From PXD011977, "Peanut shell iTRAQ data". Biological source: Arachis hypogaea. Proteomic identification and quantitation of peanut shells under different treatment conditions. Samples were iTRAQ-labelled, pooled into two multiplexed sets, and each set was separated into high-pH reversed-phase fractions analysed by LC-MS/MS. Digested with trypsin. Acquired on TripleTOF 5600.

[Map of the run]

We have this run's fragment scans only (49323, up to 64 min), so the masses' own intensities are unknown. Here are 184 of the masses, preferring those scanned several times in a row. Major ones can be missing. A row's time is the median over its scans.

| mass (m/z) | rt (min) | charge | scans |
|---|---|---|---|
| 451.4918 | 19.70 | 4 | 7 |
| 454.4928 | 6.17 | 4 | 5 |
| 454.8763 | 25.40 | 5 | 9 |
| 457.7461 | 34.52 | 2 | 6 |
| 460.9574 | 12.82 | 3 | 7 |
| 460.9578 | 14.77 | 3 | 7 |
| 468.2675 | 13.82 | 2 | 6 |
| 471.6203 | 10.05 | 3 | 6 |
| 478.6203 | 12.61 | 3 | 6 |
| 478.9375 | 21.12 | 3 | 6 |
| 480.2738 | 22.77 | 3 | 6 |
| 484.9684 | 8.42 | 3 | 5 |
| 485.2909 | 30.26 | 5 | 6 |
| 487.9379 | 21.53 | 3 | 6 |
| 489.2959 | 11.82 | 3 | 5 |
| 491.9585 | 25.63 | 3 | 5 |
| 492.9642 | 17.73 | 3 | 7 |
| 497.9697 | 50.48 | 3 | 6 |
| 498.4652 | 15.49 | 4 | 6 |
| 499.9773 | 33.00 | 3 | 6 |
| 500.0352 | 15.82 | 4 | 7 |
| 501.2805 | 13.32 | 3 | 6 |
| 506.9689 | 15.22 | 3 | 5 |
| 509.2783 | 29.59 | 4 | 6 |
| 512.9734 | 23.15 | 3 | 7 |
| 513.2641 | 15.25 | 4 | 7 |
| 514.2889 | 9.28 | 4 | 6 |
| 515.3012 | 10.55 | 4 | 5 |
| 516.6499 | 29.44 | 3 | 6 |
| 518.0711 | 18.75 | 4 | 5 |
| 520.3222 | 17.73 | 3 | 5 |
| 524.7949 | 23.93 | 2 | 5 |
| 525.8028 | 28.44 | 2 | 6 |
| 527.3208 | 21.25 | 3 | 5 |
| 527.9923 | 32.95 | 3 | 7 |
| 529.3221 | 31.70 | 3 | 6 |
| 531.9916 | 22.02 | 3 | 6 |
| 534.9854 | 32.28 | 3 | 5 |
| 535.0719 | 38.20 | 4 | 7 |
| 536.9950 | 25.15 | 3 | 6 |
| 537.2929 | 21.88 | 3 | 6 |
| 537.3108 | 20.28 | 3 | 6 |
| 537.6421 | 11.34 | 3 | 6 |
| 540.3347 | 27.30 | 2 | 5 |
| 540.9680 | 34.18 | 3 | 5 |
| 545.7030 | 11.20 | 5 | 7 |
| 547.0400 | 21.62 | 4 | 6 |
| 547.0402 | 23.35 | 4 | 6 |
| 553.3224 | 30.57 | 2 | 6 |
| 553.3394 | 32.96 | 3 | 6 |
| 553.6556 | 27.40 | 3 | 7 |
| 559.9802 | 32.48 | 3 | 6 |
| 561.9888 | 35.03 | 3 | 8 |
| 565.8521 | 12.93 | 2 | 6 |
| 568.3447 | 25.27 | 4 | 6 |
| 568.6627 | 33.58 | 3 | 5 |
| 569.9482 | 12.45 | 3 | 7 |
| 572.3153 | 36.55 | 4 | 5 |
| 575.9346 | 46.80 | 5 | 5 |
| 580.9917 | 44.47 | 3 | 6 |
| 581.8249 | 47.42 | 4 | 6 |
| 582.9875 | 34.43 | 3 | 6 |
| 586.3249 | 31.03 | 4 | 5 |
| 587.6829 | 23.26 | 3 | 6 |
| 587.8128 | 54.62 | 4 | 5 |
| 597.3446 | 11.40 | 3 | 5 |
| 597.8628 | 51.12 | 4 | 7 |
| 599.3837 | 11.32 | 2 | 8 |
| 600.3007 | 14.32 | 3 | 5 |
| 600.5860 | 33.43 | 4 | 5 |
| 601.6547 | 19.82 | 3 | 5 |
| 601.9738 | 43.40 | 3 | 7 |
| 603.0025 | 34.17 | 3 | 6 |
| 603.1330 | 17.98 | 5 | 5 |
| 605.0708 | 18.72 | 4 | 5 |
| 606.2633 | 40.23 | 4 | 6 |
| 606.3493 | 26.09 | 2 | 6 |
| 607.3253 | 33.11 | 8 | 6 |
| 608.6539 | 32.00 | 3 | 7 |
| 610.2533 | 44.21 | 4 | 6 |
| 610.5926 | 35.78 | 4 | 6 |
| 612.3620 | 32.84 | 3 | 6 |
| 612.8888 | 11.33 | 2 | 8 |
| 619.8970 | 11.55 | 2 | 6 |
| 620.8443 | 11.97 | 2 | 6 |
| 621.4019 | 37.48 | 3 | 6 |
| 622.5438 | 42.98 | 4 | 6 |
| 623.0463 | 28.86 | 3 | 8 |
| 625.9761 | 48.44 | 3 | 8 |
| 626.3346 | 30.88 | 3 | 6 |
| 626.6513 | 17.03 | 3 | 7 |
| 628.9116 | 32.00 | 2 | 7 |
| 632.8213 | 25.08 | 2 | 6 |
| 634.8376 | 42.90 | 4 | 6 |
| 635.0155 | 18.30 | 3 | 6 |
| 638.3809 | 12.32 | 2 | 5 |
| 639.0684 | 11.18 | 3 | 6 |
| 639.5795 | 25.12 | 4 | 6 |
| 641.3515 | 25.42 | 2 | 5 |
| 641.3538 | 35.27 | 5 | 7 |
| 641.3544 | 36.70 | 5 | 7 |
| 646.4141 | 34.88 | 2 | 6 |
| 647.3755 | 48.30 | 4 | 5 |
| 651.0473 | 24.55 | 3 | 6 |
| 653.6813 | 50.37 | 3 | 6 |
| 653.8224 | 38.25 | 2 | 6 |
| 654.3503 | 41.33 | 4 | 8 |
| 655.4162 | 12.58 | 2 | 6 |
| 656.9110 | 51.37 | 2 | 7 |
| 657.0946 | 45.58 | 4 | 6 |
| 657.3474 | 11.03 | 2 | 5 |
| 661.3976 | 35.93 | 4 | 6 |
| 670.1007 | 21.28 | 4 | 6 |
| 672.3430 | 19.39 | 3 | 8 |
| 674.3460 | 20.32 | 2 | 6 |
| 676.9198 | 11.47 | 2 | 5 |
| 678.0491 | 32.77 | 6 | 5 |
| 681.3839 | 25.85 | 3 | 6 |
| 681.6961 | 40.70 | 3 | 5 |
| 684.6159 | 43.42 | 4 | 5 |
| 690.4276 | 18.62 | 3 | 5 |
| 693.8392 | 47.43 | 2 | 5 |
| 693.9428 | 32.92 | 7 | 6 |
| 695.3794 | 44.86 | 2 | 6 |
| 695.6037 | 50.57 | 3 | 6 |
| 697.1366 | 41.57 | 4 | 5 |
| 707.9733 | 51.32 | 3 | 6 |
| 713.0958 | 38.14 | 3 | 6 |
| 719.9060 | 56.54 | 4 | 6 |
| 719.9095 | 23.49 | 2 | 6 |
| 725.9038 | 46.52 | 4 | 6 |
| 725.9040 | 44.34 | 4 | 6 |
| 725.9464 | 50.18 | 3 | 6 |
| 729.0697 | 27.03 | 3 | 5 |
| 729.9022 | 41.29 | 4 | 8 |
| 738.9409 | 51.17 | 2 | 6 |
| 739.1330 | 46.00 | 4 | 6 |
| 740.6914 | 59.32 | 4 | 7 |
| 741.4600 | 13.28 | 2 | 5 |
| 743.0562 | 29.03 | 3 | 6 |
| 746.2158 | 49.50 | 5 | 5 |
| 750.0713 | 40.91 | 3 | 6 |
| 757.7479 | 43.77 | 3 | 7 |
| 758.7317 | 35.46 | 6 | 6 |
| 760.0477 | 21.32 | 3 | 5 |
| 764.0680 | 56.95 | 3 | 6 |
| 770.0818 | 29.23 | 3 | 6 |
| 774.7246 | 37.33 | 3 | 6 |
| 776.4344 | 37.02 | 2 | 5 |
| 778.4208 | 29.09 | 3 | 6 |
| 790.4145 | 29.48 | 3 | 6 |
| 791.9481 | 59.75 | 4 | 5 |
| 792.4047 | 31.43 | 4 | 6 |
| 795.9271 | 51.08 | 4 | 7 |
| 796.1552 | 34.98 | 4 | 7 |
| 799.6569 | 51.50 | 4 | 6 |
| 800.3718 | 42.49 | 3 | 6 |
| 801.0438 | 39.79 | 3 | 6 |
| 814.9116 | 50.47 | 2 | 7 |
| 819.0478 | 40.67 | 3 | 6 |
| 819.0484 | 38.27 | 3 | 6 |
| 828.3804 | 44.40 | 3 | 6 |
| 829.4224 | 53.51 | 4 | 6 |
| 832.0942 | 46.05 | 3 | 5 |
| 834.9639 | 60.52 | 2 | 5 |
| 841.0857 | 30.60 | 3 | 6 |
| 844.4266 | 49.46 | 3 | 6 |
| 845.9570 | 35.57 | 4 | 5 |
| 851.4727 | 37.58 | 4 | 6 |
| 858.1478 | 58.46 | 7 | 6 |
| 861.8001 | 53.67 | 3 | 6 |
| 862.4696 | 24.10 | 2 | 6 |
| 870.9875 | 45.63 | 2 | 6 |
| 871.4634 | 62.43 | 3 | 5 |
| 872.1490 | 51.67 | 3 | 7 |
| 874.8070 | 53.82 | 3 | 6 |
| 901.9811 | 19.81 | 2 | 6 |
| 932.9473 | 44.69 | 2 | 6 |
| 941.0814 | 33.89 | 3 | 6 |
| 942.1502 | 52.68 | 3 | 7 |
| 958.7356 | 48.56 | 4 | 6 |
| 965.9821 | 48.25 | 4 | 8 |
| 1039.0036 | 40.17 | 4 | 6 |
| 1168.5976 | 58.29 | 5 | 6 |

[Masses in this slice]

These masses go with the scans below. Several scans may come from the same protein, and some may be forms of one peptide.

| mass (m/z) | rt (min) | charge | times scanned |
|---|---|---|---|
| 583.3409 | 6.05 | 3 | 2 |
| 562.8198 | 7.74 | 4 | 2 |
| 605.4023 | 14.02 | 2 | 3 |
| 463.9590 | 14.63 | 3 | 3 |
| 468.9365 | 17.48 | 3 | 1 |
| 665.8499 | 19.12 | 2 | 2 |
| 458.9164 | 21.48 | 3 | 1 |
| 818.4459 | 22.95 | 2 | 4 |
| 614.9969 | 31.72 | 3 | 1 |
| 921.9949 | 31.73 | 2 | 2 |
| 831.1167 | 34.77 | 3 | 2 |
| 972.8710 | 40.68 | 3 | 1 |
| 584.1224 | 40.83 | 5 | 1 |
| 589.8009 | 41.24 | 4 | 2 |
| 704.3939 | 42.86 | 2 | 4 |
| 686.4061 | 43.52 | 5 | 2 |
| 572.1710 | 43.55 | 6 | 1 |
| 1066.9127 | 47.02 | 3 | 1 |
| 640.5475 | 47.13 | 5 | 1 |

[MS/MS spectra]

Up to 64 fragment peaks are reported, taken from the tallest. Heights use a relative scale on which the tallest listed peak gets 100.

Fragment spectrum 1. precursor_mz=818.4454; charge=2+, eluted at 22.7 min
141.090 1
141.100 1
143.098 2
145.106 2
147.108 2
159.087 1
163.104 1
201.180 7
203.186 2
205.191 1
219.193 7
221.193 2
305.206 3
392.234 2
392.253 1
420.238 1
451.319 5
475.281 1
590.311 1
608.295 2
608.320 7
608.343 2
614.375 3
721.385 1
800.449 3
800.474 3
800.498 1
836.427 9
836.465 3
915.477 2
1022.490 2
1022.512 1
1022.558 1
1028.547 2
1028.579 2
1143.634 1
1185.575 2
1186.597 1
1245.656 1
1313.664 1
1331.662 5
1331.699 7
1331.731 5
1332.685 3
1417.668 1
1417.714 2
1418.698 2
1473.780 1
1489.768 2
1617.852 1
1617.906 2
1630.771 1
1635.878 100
Peaks accounted for: b(1) 392.25, y(1) 451.32, b(2)-H2O 475.28, b(3)-H2O 590.31, b(3) 608.32, y(2) 614.38, y(3) 800.45, b(5) 836.43, y(4) 915.48, b(6) 1022.51, y(5) 1028.58, b(7) 1185.58, parent 1635.88
Sequence: [+304.2054]-STN[+0.9840]LDWYK[+304.2054]
Certainty: very high
From: Elongation factor 1-alpha (Ahy_A09g041498, A0A445BD10)

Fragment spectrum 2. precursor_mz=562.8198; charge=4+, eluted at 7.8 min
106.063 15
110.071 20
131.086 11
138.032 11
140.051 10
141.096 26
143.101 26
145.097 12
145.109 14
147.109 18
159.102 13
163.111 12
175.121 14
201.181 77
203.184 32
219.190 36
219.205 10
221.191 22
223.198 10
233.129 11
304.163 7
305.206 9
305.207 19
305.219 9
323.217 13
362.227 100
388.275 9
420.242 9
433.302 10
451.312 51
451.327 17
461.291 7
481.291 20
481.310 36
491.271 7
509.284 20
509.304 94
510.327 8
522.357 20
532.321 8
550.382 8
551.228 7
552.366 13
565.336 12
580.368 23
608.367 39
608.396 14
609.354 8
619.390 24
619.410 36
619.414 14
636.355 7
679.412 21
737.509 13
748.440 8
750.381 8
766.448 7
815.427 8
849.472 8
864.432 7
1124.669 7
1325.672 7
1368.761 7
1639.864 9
Peaks accounted for: y(1) 451.31, a(2) 481.31, b(2) 509.30, y(2) 522.36, a(3) 580.37, b(3) 608.37, y(3) 619.41, b(4) 679.41, b(5)-H2O 748.44, b(5) 766.45, b(10)^2 815.43, y(5) 849.47
Sequence: [+304.2054]-GFVASNSK[+304.2054]DDPAK[+304.2054]
Certainty: very high
From: Elongation factor 1-alpha (Ahy_A09g041498, A0A445BD10)

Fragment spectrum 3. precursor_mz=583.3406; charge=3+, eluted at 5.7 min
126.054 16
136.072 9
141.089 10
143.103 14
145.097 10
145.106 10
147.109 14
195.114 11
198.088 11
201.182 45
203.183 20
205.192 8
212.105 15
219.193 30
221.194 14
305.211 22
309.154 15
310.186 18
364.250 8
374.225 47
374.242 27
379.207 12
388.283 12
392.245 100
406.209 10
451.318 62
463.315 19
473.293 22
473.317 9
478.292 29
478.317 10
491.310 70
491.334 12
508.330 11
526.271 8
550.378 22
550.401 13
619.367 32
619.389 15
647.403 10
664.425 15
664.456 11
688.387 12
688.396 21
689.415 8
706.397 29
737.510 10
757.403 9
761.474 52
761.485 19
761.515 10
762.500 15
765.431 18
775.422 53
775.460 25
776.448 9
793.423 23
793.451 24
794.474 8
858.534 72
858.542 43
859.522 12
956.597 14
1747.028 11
Peaks accounted for: whole tag 305.21, internal-PPN 309.15, a(1) 364.25, b(1) 392.25, y(1) 451.32, a(2) 463.32, b(2)-H2O 473.29, y(6)^2 478.29, b(2) 491.31, y(2) 550.38, b(3) 619.37, y(3)-NH3 647.40, y(3) 664.43, b(4)-H2O 688.40, b(4) 706.40, y(4) 761.49, a(5) 765.43, b(5)-H2O 775.42, b(5) 793.42, y(5) 858.53
Sequence: [+304.2054]-SVQSSPPPNVK[+304.2054]
Certainty: very high
From: Citrate synthase (Ahy_A07g031372, A0A445C3L9)

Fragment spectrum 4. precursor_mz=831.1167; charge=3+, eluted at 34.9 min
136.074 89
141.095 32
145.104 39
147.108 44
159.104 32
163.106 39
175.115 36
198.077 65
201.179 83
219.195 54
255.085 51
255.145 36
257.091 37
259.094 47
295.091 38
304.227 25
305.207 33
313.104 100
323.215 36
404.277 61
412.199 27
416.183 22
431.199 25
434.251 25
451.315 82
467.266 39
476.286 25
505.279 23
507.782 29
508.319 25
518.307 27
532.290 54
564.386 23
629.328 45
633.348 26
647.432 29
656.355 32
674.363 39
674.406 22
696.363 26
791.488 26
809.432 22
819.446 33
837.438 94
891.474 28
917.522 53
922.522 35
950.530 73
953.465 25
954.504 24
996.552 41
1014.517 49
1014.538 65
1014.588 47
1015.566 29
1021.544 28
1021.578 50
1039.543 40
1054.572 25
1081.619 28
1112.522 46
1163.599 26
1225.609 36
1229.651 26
Peaks accounted for: immonium Y 136.07, b(3) 476.29, y(10)^2 507.78, b(6)-H2O 819.45, b(6) 837.44, b(7) 950.53, y(10)-H2O 996.55, y(10) 1014.54, b(8) 1021.58, y(12) 1229.65
Sequence: [+304.2054]-GGGPTYLAIQSQPPGSVMGTLR
Certainty: high
From: phosphoenolpyruvate carboxylase (Ahy_A09g041379, A0A445BCL2)

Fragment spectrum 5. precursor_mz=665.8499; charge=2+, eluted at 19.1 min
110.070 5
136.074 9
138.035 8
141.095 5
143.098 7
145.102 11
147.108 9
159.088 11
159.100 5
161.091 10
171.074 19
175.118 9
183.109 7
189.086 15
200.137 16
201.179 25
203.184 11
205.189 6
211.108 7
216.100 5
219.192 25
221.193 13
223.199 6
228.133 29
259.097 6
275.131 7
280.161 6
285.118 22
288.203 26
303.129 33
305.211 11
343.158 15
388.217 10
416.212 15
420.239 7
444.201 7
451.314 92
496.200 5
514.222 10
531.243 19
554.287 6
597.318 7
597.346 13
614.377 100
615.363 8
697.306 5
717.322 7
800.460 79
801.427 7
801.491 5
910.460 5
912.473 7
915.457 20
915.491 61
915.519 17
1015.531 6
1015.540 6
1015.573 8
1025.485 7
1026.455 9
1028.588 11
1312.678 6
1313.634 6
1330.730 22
Against scan 1, the neutral mass is about 305.19 Da lighter. The peaks in common include scan 1's y(1), y(2), y(3), y(4) and y(5). Shifted by that mass: that scan's b(3) to 303.13, b(5) to 531.24, b(6) to 717.32.
Peaks accounted for: immonium Y 136.07, a(2) 161.09, b(2)-H2O 171.07, b(2) 189.09, internal-TN 216.10, internal-NL 228.13, a(3) 275.13, b(3)-H2O 285.12, b(3) 303.13, whole tag 305.21, internal-NLD 343.16, a(4) 388.22, b(4) 416.21, y(1) 451.31, b(5)-NH3 514.22, b(5) 531.24, y(2)-NH3 597.35, y(2) 614.38, b(6) 717.32, y(3) 800.46, y(4) 915.49, y(5) 1028.59
Sequence: STNLDWYK[+304.2054]
Certainty: very high
From: Elongation factor 1-alpha (Ahy_A09g041498, A0A445BD10)

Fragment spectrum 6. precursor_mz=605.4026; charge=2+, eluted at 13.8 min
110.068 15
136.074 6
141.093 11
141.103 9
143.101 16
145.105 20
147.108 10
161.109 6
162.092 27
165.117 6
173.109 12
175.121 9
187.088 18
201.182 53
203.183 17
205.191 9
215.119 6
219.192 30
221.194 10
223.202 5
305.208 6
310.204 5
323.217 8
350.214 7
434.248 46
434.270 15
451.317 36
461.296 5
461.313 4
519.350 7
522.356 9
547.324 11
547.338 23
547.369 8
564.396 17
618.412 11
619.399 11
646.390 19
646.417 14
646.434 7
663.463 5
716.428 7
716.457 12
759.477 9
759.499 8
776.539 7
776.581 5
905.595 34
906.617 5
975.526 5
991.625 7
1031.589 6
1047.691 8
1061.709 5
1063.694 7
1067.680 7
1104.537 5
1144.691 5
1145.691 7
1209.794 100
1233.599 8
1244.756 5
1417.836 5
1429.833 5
Peaks accounted for: -
Sequence: none found

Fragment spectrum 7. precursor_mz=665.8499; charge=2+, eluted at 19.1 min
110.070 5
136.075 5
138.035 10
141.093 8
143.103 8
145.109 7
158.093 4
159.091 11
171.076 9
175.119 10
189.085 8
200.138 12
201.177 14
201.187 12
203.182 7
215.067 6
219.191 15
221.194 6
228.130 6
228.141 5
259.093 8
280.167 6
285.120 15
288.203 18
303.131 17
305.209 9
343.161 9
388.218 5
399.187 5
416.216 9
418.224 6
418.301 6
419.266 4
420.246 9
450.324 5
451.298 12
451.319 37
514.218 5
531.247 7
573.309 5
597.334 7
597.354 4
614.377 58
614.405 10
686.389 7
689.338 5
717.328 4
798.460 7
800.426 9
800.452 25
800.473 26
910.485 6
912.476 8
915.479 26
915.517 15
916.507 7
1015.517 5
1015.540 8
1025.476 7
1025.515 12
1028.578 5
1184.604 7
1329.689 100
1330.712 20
The same precursor as scan 5 and at about the same time. The peaks in common include scan 5's b(4), b(5), b(6), y(1), y(2), y(3), y(4) and y(5).
Peaks accounted for: immonium Y 136.08, immonium W 159.09, b(2)-H2O 171.08, b(2) 189.09, b(3)-H2O 285.12, b(3) 303.13, internal-NLD 343.16, a(4) 388.22, b(4)-NH3 399.19, b(4) 416.22, y(1) 451.32, b(5)-NH3 514.22, b(5) 531.25, y(2)-NH3 597.35, y(2) 614.38, b(6) 717.33, y(3) 800.45, y(4) 915.48, y(5) 1028.58
Sequence: STNLDWYK[+304.2054]
Certainty: very high
From: Elongation factor 1-alpha (Ahy_A09g041498, A0A445BD10)

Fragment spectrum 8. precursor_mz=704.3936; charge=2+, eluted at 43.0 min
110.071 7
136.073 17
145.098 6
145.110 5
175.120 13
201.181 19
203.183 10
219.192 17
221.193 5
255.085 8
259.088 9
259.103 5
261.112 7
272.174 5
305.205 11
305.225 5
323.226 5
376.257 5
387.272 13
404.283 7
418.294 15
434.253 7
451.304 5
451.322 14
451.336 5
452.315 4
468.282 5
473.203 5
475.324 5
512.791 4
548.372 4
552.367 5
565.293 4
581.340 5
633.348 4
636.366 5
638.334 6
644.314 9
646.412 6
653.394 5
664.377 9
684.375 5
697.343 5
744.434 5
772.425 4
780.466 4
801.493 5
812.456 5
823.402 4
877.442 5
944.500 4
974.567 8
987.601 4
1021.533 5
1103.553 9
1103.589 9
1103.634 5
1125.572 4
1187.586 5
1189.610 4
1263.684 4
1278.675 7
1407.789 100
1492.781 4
Peaks accounted for: y(1) 175.12, y(3) 387.27, b(1) 434.25, b(2) 565.29, a(3) 636.37, b(3) 664.38, y(6) 744.43, b(6) 1021.53, parent 1407.79
Sequence: [+304.2054]-EMVIEDLVR
Certainty: high
From: phosphoenolpyruvate carboxylase (Ahy_A09g041379, A0A445BCL2)

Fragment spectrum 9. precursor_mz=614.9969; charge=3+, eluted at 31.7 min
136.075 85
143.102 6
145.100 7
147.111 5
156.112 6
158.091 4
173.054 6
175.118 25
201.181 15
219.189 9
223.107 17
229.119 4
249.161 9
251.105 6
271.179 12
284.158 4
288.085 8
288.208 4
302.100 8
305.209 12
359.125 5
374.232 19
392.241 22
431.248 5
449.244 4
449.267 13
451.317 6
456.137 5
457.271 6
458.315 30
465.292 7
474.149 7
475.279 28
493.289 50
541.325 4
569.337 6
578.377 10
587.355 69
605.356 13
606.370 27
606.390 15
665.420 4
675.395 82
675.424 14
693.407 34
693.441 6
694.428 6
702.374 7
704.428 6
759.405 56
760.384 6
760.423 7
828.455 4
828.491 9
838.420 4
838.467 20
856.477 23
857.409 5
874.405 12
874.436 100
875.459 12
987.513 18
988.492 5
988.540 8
Peaks accounted for: immonium Y 136.08, y(1)-NH3 158.09, y(1) 175.12, internal-SY-CO 223.11, internal-ID 229.12, internal-SY 251.11, y(2)-NH3 271.18, internal-DGD 288.09, y(2) 288.21, internal-GDE 302.10, b(1) 392.24, y(4) 458.32, a(2) 465.29, b(2)-H2O 475.28, b(2) 493.29, y(5)-H2O 569.34, a(3) 578.38, y(5) 587.36, b(3) 606.37, a(4) 665.42, b(4)-H2O 675.40, b(4) 693.41, y(6) 702.37, y(7) 759.41, b(5)-H2O 838.47, b(5) 856.48, y(8)-NH3 857.41, y(8) 874.44, y(9) 987.51
Sequence: [+304.2054]-STISYIDGDEGILR
Certainty: very high
From: Citrate synthase (Ahy_A07g031372, A0A445C3L9)

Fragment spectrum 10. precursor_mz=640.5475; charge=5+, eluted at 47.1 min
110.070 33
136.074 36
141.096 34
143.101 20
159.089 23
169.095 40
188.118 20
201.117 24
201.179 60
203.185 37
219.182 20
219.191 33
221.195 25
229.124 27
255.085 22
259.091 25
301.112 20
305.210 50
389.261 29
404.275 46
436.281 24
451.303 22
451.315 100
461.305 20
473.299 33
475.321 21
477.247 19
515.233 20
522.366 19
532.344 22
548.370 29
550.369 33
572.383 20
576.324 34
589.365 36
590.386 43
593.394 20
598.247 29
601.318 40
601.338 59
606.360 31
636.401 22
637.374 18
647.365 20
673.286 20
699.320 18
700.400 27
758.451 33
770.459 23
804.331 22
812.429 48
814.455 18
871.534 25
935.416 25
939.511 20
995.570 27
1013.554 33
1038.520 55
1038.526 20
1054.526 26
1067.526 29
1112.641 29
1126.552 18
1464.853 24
Peaks accounted for: immonium H 110.07, b(2) 461.31, b(3) 589.37, y(5) 601.34, b(9)^2 606.36, y(6) 700.40, b(7)-H2O 995.57, b(8) 1112.64, b(12)-H2O 1464.85
Sequence: [+304.2054]-VGQISHSVVLGTFNVGDQGEGIVPDLTR
Certainty: high
From: Ubiquitin-like domain-containing protein (Ahy_A06g026163, A0A445CJJ2)

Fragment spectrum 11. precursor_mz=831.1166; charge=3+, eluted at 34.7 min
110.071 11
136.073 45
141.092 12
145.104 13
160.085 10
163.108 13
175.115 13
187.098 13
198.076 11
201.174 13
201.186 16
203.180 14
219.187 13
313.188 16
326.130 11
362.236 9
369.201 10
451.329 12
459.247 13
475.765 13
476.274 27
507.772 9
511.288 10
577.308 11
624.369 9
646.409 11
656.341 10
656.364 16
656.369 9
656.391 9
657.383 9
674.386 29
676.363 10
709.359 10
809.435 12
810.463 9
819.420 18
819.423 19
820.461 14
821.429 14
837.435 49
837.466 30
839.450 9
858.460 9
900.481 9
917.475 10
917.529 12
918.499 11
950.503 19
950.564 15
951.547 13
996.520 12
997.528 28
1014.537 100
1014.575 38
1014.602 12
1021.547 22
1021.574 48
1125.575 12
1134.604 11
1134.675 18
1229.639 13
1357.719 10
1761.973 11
Same precursor as scan 4 and at about the same time. Recurring here: that scan's b(3), b(6), b(8), y(10), y(10)^2 and y(12).
Peaks accounted for: immonium Y 136.07, internal-AIQ 313.19, b(1) 362.24, y(9)^2 459.25, b(3) 476.27, y(10)^2 507.77, y(5) 577.31, b(5)-H2O 656.37, b(5) 674.39, b(6)-H2O 819.42, b(6) 837.44, y(17)-H2O^2 900.48, y(9) 917.48, y(10)-H2O 996.52, y(10)-NH3 997.53, y(10) 1014.54, b(8) 1021.57, y(11)-NH3 1125.58, y(12) 1229.64
Sequence: [+304.2054]-GGGPTYLAIQSQPPGSVMGTLR
Certainty: high
From: phosphoenolpyruvate carboxylase (Ahy_A09g041379, A0A445BCL2)

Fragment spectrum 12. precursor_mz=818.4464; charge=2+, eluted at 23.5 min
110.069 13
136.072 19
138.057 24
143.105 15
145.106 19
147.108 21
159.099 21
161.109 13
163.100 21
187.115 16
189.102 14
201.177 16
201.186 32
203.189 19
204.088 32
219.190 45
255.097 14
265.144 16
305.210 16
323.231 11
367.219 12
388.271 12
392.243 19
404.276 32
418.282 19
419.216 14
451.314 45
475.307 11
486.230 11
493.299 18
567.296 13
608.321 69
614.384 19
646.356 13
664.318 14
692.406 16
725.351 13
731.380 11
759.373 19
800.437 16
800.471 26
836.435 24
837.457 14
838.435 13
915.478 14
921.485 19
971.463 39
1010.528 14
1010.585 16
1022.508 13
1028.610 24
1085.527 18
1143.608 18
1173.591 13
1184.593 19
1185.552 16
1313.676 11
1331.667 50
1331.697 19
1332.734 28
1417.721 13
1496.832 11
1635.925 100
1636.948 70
The same precursor as scan 1. Shared peaks include that scan's b(1), b(3), b(5), b(6), b(7), y(1), y(2) and y(4).
Peaks accounted for: b(1) 392.24, y(1) 451.31, b(2) 493.30, b(3) 608.32, y(2) 614.38, y(3) 800.47, b(5) 836.44, y(4) 915.48, b(6) 1022.51, y(6) 1143.61, b(7) 1185.55
Sequence: [+304.2054]-STN[+0.9840]LDWYK[+304.2054]
Certainty: very high
From: Elongation factor 1-alpha (Ahy_A09g041498, A0A445BD10)

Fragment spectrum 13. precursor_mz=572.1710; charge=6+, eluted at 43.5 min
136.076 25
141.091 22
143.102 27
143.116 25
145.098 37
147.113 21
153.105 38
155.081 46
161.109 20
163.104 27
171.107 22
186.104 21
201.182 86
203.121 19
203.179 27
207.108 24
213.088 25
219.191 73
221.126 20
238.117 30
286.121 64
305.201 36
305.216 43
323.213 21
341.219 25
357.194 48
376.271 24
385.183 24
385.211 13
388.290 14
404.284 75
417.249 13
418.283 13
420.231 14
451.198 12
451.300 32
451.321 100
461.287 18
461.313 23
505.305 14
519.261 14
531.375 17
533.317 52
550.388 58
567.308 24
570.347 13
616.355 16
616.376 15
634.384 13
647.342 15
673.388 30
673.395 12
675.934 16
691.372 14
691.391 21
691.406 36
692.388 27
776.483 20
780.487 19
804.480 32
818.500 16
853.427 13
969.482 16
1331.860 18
Peaks accounted for: internal-PGM 286.12, whole tag 305.22, b(1) 404.28, y(1) 451.32, b(2) 533.32, y(2) 550.39, b(3)-H2O 616.36, b(3) 634.38, b(4)-H2O 673.39, b(4) 691.39, a(5) 776.48, y(4) 780.49, b(5) 804.48, b(7)-H2O 1331.86
Sequence: [+304.2054]-VETGILK[+304.2054]PGMVVTFAPTGLQTEVK[+304.2054]
Certainty: high
From: a variant or close relative of Elongation factor 1-alpha (Ahy_A09g041498, A0A445BD10)

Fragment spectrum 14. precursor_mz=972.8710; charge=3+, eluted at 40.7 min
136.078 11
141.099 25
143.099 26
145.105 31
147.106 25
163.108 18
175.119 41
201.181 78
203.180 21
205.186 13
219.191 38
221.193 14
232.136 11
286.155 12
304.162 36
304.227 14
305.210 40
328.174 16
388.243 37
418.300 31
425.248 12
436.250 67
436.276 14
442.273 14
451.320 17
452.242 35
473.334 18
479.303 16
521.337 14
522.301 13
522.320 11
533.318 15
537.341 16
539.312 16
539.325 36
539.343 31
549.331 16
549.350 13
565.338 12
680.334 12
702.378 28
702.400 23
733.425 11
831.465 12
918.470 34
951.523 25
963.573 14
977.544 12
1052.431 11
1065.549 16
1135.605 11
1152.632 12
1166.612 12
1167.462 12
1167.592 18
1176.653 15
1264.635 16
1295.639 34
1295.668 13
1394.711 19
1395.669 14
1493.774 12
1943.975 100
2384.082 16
Peaks accounted for: immonium Y 136.08, y(1) 175.12, y(2) 232.14, internal-PMV 328.17, y(4)-NH3 425.25, y(4) 442.27, b(1) 452.24, y(5)-NH3 522.30, a(2) 537.34, y(5) 539.33, b(2) 565.34, y(6) 702.40, y(8) 918.47, y(9) 1065.55, y(10) 1166.61, y(18)^2 1176.65, y(11) 1295.64, y(12) 1394.71, y(13) 1493.77
Sequence: [+304.2054]-M[+15.9949]IPTK[+304.2054]PMVVETFSEYPPLGR
Certainty: moderate
Alternatives: [+304.2054]-MIPTK[+304.2054]PM[+15.9949]VVETFSEYPPLGR (very low)
The doubt is over which residue is modified.
From: Elongation factor 1-alpha (Ahy_A09g041498, A0A445BD10)

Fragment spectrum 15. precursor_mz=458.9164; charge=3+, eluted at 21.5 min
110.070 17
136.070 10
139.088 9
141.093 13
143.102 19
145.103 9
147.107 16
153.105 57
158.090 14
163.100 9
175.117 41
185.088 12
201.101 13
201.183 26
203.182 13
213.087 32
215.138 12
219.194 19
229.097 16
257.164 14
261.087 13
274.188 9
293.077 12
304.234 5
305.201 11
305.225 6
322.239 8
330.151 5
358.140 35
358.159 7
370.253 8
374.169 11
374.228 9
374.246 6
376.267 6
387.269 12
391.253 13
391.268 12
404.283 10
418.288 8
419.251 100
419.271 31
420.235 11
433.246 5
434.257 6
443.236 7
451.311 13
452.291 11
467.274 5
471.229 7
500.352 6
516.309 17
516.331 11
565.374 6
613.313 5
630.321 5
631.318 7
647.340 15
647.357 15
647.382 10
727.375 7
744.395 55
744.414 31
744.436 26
Peaks accounted for: y(1)-NH3 158.09, y(1) 175.12, y(2)-NH3 257.16, y(2) 274.19, y(3) 387.27, a(1) 391.27, b(1) 419.25, internal-PMEL 471.23, b(2) 516.31, b(3)-H2O 613.31, y(5)-NH3 630.32, y(5) 647.36, y(6)-NH3 727.38, y(6) 744.41
Sequence: [+304.2054]-NPDPMELVR
Certainty: very high
From: argininosuccinate lyase (Ahy_A07g033383, A0A445C982)

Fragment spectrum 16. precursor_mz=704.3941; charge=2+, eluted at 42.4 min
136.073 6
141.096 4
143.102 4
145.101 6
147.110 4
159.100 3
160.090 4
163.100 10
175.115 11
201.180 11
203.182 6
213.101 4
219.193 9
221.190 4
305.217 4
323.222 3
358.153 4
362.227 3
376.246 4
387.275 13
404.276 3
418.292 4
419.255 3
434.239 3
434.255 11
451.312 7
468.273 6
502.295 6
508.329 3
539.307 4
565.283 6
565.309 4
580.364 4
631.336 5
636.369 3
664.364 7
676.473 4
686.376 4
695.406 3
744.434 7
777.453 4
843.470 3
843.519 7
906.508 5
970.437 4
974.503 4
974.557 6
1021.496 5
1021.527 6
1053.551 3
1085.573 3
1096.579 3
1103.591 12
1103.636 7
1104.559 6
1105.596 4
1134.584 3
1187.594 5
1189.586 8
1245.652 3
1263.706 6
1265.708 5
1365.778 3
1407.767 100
The same precursor as scan 8. Shared peaks include that scan's b(1), b(3), b(6), y(3) and y(6).
Peaks accounted for: y(3) 387.28, b(1) 434.26, y(4) 502.30, y(5) 631.34, a(3) 636.37, b(3) 664.36, y(6) 744.43, b(4) 777.45, b(5) 906.51, b(6) 1021.53, b(7) 1134.58
Sequence: [+304.2054]-EMVIEDLVR
Certainty: very high
From: phosphoenolpyruvate carboxylase (Ahy_A09g041379, A0A445BCL2)

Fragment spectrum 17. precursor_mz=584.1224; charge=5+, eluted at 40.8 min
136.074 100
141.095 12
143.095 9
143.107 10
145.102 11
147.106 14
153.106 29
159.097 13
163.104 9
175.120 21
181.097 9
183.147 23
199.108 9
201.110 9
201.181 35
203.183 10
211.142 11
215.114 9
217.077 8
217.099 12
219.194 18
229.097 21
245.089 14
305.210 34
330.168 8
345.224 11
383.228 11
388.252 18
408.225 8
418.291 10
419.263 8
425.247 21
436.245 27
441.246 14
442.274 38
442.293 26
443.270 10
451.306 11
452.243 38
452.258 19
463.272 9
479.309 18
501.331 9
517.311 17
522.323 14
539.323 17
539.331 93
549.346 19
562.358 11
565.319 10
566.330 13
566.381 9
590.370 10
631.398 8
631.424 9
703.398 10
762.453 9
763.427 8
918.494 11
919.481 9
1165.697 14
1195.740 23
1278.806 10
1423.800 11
Peaks accounted for: immonium Y 136.07, y(1) 175.12, y(2)-NH3 215.11, whole tag 305.21, y(3) 345.22, y(4)-NH3 425.25, y(4) 442.27, b(1) 452.24, b(2)-CH4SO 501.33, y(5) 539.33, b(7)-H2O^2 703.40, b(4) 763.43, b(5) 1195.74, b(7) 1423.80
Sequence: [+304.2054]-M[+15.9949]IPTK[+304.2054]PMVVETFSEYPPLGR
Certainty: high
From: Elongation factor 1-alpha (Ahy_A09g041498, A0A445BD10)

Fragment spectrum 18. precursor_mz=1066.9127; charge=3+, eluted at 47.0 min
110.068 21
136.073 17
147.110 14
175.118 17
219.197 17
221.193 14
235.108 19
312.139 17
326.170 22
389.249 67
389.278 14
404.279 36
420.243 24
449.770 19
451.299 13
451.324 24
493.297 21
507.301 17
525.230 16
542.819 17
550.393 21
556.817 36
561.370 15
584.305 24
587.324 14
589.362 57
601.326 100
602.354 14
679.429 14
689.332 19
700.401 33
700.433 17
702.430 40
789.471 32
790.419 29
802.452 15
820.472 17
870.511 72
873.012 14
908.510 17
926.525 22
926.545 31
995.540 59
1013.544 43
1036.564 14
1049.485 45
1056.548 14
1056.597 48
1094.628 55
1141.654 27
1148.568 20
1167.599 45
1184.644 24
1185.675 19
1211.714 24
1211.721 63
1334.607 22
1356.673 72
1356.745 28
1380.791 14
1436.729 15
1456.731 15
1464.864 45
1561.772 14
The same neutral mass as scan 10, at another charge and at about the same time. Shared peaks include that scan's b(3), y(5) and y(6).
Peaks accounted for: immonium H 110.07, y(1) 175.12, internal-PDL 326.17, y(3) 389.25, b(1) 404.28, b(8)^2 556.82, a(3) 561.37, y(5)-NH3 584.31, b(3) 589.36, y(5) 601.33, y(6) 700.40, b(5) 789.47, y(8) 870.51, b(6)-H2O 908.51, b(6) 926.55, b(7)-H2O 995.54, y(10) 1056.55, b(8)-H2O 1094.63, y(11)-NH3 1167.60, y(11) 1184.64, b(9) 1211.71, y(13) 1356.67, b(12)-H2O 1464.86
Sequence: [+304.2054]-VGQISHSVVLGTFNVGDQGEGIVPDLTR
Certainty: very high
From: Ubiquitin-like domain-containing protein (Ahy_A06g026163, A0A445CJJ2)

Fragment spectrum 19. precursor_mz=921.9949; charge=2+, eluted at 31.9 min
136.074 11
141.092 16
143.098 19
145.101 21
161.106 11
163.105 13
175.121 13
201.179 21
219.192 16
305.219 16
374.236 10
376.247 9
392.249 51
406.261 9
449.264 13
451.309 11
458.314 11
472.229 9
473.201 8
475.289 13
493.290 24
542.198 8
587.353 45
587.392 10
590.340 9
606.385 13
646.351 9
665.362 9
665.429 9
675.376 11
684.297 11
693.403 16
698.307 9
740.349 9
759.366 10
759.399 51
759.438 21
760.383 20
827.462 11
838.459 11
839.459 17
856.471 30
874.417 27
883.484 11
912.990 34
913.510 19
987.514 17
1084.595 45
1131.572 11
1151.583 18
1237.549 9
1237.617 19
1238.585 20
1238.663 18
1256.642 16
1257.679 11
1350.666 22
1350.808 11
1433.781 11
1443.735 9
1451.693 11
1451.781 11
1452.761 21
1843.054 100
Same neutral mass as scan 9, at another charge and at about the same time. The peaks in common include scan 9's b(4), b(5), y(1), y(4), y(5), y(7), y(8) and y(9).
Peaks accounted for: immonium Y 136.07, y(1) 175.12, b(1) 392.25, y(4) 458.31, b(2)-H2O 475.29, b(2) 493.29, y(5) 587.35, b(3) 606.39, b(4) 693.40, y(7) 759.40, b(5)-H2O 838.46, b(5) 856.47, y(8) 874.42, parent-H2O^2 912.99, y(9) 987.51, b(7) 1084.60, y(11) 1237.62, b(9) 1256.64, y(12) 1350.67
Sequence: [+304.2054]-STISYIDGDEGILR
Certainty: very high
From: Citrate synthase (Ahy_A07g031372, A0A445C3L9)

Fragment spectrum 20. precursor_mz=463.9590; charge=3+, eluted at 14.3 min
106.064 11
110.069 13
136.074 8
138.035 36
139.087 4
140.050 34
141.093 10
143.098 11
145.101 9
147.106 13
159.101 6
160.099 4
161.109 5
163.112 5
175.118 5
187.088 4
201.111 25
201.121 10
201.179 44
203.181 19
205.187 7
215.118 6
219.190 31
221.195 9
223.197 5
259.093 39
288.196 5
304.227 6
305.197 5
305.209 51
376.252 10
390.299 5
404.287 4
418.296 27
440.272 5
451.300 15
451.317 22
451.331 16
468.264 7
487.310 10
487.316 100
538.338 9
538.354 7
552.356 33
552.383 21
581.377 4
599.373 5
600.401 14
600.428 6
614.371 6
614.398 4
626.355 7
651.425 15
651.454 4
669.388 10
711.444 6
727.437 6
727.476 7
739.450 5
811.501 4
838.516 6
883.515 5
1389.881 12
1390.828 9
Peaks accounted for: immonium H 110.07, y(5)^2 451.30, y(1) 451.32, y(2) 552.36, b(3) 626.36, y(3) 651.43, a(4) 711.44, b(4) 739.45, b(5) 838.52
Sequence: [+304.2054]-SPHLVTK[+304.2054]
Certainty: high
From: Uncharacterized protein (Ahy_A03g012497, A0A445DTP4)

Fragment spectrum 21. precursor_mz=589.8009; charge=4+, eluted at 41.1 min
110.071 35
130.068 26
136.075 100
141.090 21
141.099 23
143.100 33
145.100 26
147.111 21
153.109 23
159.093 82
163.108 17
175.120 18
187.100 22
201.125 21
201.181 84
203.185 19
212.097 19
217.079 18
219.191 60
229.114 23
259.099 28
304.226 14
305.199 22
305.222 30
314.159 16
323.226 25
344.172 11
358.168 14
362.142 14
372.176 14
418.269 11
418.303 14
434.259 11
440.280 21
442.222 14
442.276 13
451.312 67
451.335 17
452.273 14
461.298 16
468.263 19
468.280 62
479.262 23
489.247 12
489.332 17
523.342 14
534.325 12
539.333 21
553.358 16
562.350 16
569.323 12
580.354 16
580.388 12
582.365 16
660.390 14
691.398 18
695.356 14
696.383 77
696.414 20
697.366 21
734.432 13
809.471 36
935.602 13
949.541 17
Peaks accounted for: immonium Y 136.08, immonium W 159.09, a(1) 440.28, y(1) 451.31, b(1) 468.28, a(2) 553.36, y(2)-H2O 562.35, y(2) 580.35, y(3)-H2O 691.40, b(3) 696.38, b(4) 809.47, b(6)-H2O 949.54
Sequence: [+304.2054]-YLDLGTYSEWDEEK[+304.2054]
Certainty: high
From: phosphoenolpyruvate carboxylase (Ahy_A09g041379, A0A445BCL2)

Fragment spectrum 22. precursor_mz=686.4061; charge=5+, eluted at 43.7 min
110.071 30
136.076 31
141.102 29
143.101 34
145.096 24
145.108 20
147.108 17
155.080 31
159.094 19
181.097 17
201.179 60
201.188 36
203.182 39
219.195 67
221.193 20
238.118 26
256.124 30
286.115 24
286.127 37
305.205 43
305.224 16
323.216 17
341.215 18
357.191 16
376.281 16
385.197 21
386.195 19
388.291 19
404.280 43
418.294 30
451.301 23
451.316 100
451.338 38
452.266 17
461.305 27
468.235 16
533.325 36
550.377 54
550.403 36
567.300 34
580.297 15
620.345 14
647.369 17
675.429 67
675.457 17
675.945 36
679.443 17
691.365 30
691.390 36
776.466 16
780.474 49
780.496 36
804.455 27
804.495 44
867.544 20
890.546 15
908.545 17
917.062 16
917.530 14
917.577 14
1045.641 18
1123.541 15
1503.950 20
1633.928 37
Same neutral mass as scan 13, in a different charge state and at about the same time. The peaks in common include that scan's b(1), b(2), b(4), y(1), y(2) and y(4).
Peaks accounted for: a(1) 376.28, b(1) 404.28, y(1) 451.32, b(2) 533.33, y(2) 550.38, b(7)^2 675.43, y(3) 679.44, b(4) 691.39, y(4) 780.47, y(5) 908.55, b(12)^2 917.06, b(6) 917.58, b(9) 1503.95
Sequence: [+304.2054]-VETGILK[+304.2054]PGMVVTFAPTGLQTEVK[+304.2054]
Certainty: very high
From: a variant or close relative of Elongation factor 1-alpha (Ahy_A09g041498, A0A445BD10)

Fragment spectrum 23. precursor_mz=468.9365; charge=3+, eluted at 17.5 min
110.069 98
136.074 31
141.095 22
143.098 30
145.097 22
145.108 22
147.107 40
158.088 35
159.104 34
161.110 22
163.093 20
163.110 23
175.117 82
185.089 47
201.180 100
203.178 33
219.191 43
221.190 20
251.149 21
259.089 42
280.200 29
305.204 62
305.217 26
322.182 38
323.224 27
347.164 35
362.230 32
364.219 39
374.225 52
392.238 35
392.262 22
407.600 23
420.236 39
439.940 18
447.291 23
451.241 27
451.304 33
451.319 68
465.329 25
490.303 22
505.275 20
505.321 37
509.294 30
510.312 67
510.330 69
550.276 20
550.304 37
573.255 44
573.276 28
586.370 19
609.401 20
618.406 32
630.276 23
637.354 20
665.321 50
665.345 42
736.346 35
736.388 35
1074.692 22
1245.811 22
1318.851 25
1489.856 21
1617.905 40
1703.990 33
Peaks accounted for: y(1)-NH3 158.09, y(1) 175.12, y(3) 347.16, b(1) 392.24, b(2) 505.32, y(5) 573.26, b(3) 618.41
Sequence: [+304.2054]-SIILTPEGDR
Certainty: high
From: Exostosin GT47 domain-containing protein (Ahy_B06g085214, A0A444YTW2)

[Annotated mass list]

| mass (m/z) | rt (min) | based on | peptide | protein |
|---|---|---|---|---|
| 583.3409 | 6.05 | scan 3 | [+304.2054]-SVQSSPPPNVK[+304.2054] | Citrate synthase (A0A445C3L9) |
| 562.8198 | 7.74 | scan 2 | [+304.2054]-GFVASNSK[+304.2054]DDPAK[+304.2054] | Elongation factor 1-alpha (A0A445BD10) |
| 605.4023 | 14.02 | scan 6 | no label | - |
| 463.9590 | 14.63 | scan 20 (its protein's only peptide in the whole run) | [+304.2054]-SPHLVTK[+304.2054] | Uncharacterized protein (A0A445DTP4) (rests on one peptide) |
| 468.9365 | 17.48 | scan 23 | [+304.2054]-SIILTPEGDR | Exostosin GT47 domain-containing protein (A0A444YTW2) |
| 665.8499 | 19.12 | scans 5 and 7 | STNLDWYK[+304.2054] | Elongation factor 1-alpha (A0A445BD10) |
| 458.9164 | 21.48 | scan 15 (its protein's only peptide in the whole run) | [+304.2054]-NPDPMELVR | argininosuccinate lyase (A0A445C982) (rests on one peptide) |
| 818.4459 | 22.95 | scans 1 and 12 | [+304.2054]-STN[+0.9840]LDWYK[+304.2054] | Elongation factor 1-alpha (A0A445BD10) |
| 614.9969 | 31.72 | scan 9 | [+304.2054]-STISYIDGDEGILR | Citrate synthase (A0A445C3L9) |
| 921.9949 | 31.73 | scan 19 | [+304.2054]-STISYIDGDEGILR | Citrate synthase (A0A445C3L9) |
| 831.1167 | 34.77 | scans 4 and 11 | [+304.2054]-GGGPTYLAIQSQPPGSVMGTLR | phosphoenolpyruvate carboxylase (A0A445BCL2) |
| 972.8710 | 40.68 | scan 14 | [+304.2054]-M[+15.9949]IPTK[+304.2054]PMVVETFSEYPPLGR (site uncertain) | Elongation factor 1-alpha (A0A445BD10) |
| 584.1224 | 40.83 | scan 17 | [+304.2054]-M[+15.9949]IPTK[+304.2054]PMVVETFSEYPPLGR | Elongation factor 1-alpha (A0A445BD10) |
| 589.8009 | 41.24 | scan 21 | [+304.2054]-YLDLGTYSEWDEEK[+304.2054] | phosphoenolpyruvate carboxylase (A0A445BCL2) |
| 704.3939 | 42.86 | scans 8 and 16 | [+304.2054]-EMVIEDLVR | phosphoenolpyruvate carboxylase (A0A445BCL2) |
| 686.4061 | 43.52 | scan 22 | [+304.2054]-VETGILK[+304.2054]PGMVVTFAPTGLQTEVK[+304.2054] | a variant or close relative of Elongation factor 1-alpha (A0A445BD10) |
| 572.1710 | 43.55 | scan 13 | [+304.2054]-VETGILK[+304.2054]PGMVVTFAPTGLQTEVK[+304.2054] | a variant or close relative of Elongation factor 1-alpha (A0A445BD10) |
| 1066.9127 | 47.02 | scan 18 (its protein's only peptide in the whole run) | [+304.2054]-VGQISHSVVLGTFNVGDQGEGIVPDLTR | Ubiquitin-like domain-containing protein (A0A445CJJ2) (rests on one peptide) |
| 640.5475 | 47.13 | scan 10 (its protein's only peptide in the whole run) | [+304.2054]-VGQISHSVVLGTFNVGDQGEGIVPDLTR | Ubiquitin-like domain-containing protein (A0A445CJJ2) (rests on one peptide) |

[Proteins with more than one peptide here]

- Scans 1, 2, 5, 7, 12, 13, 14, 17 and 22: 4 peptides of Elongation factor 1-alpha (Ahy_A09g041498, A0A445BD10) or of its close relatives.
- Scans 3, 9 and 19: 2 peptides of Citrate synthase (Ahy_A07g031372, A0A445C3L9). These scans cover residues 41-51 and 107-120 of its 554 residues.
- Scans 4, 8, 11, 16 and 21: 3 peptides of phosphoenolpyruvate carboxylase (Ahy_A09g041379, A0A445BCL2). These scans cover residues 249-257, 614-627 and 805-826 of its 1096 residues.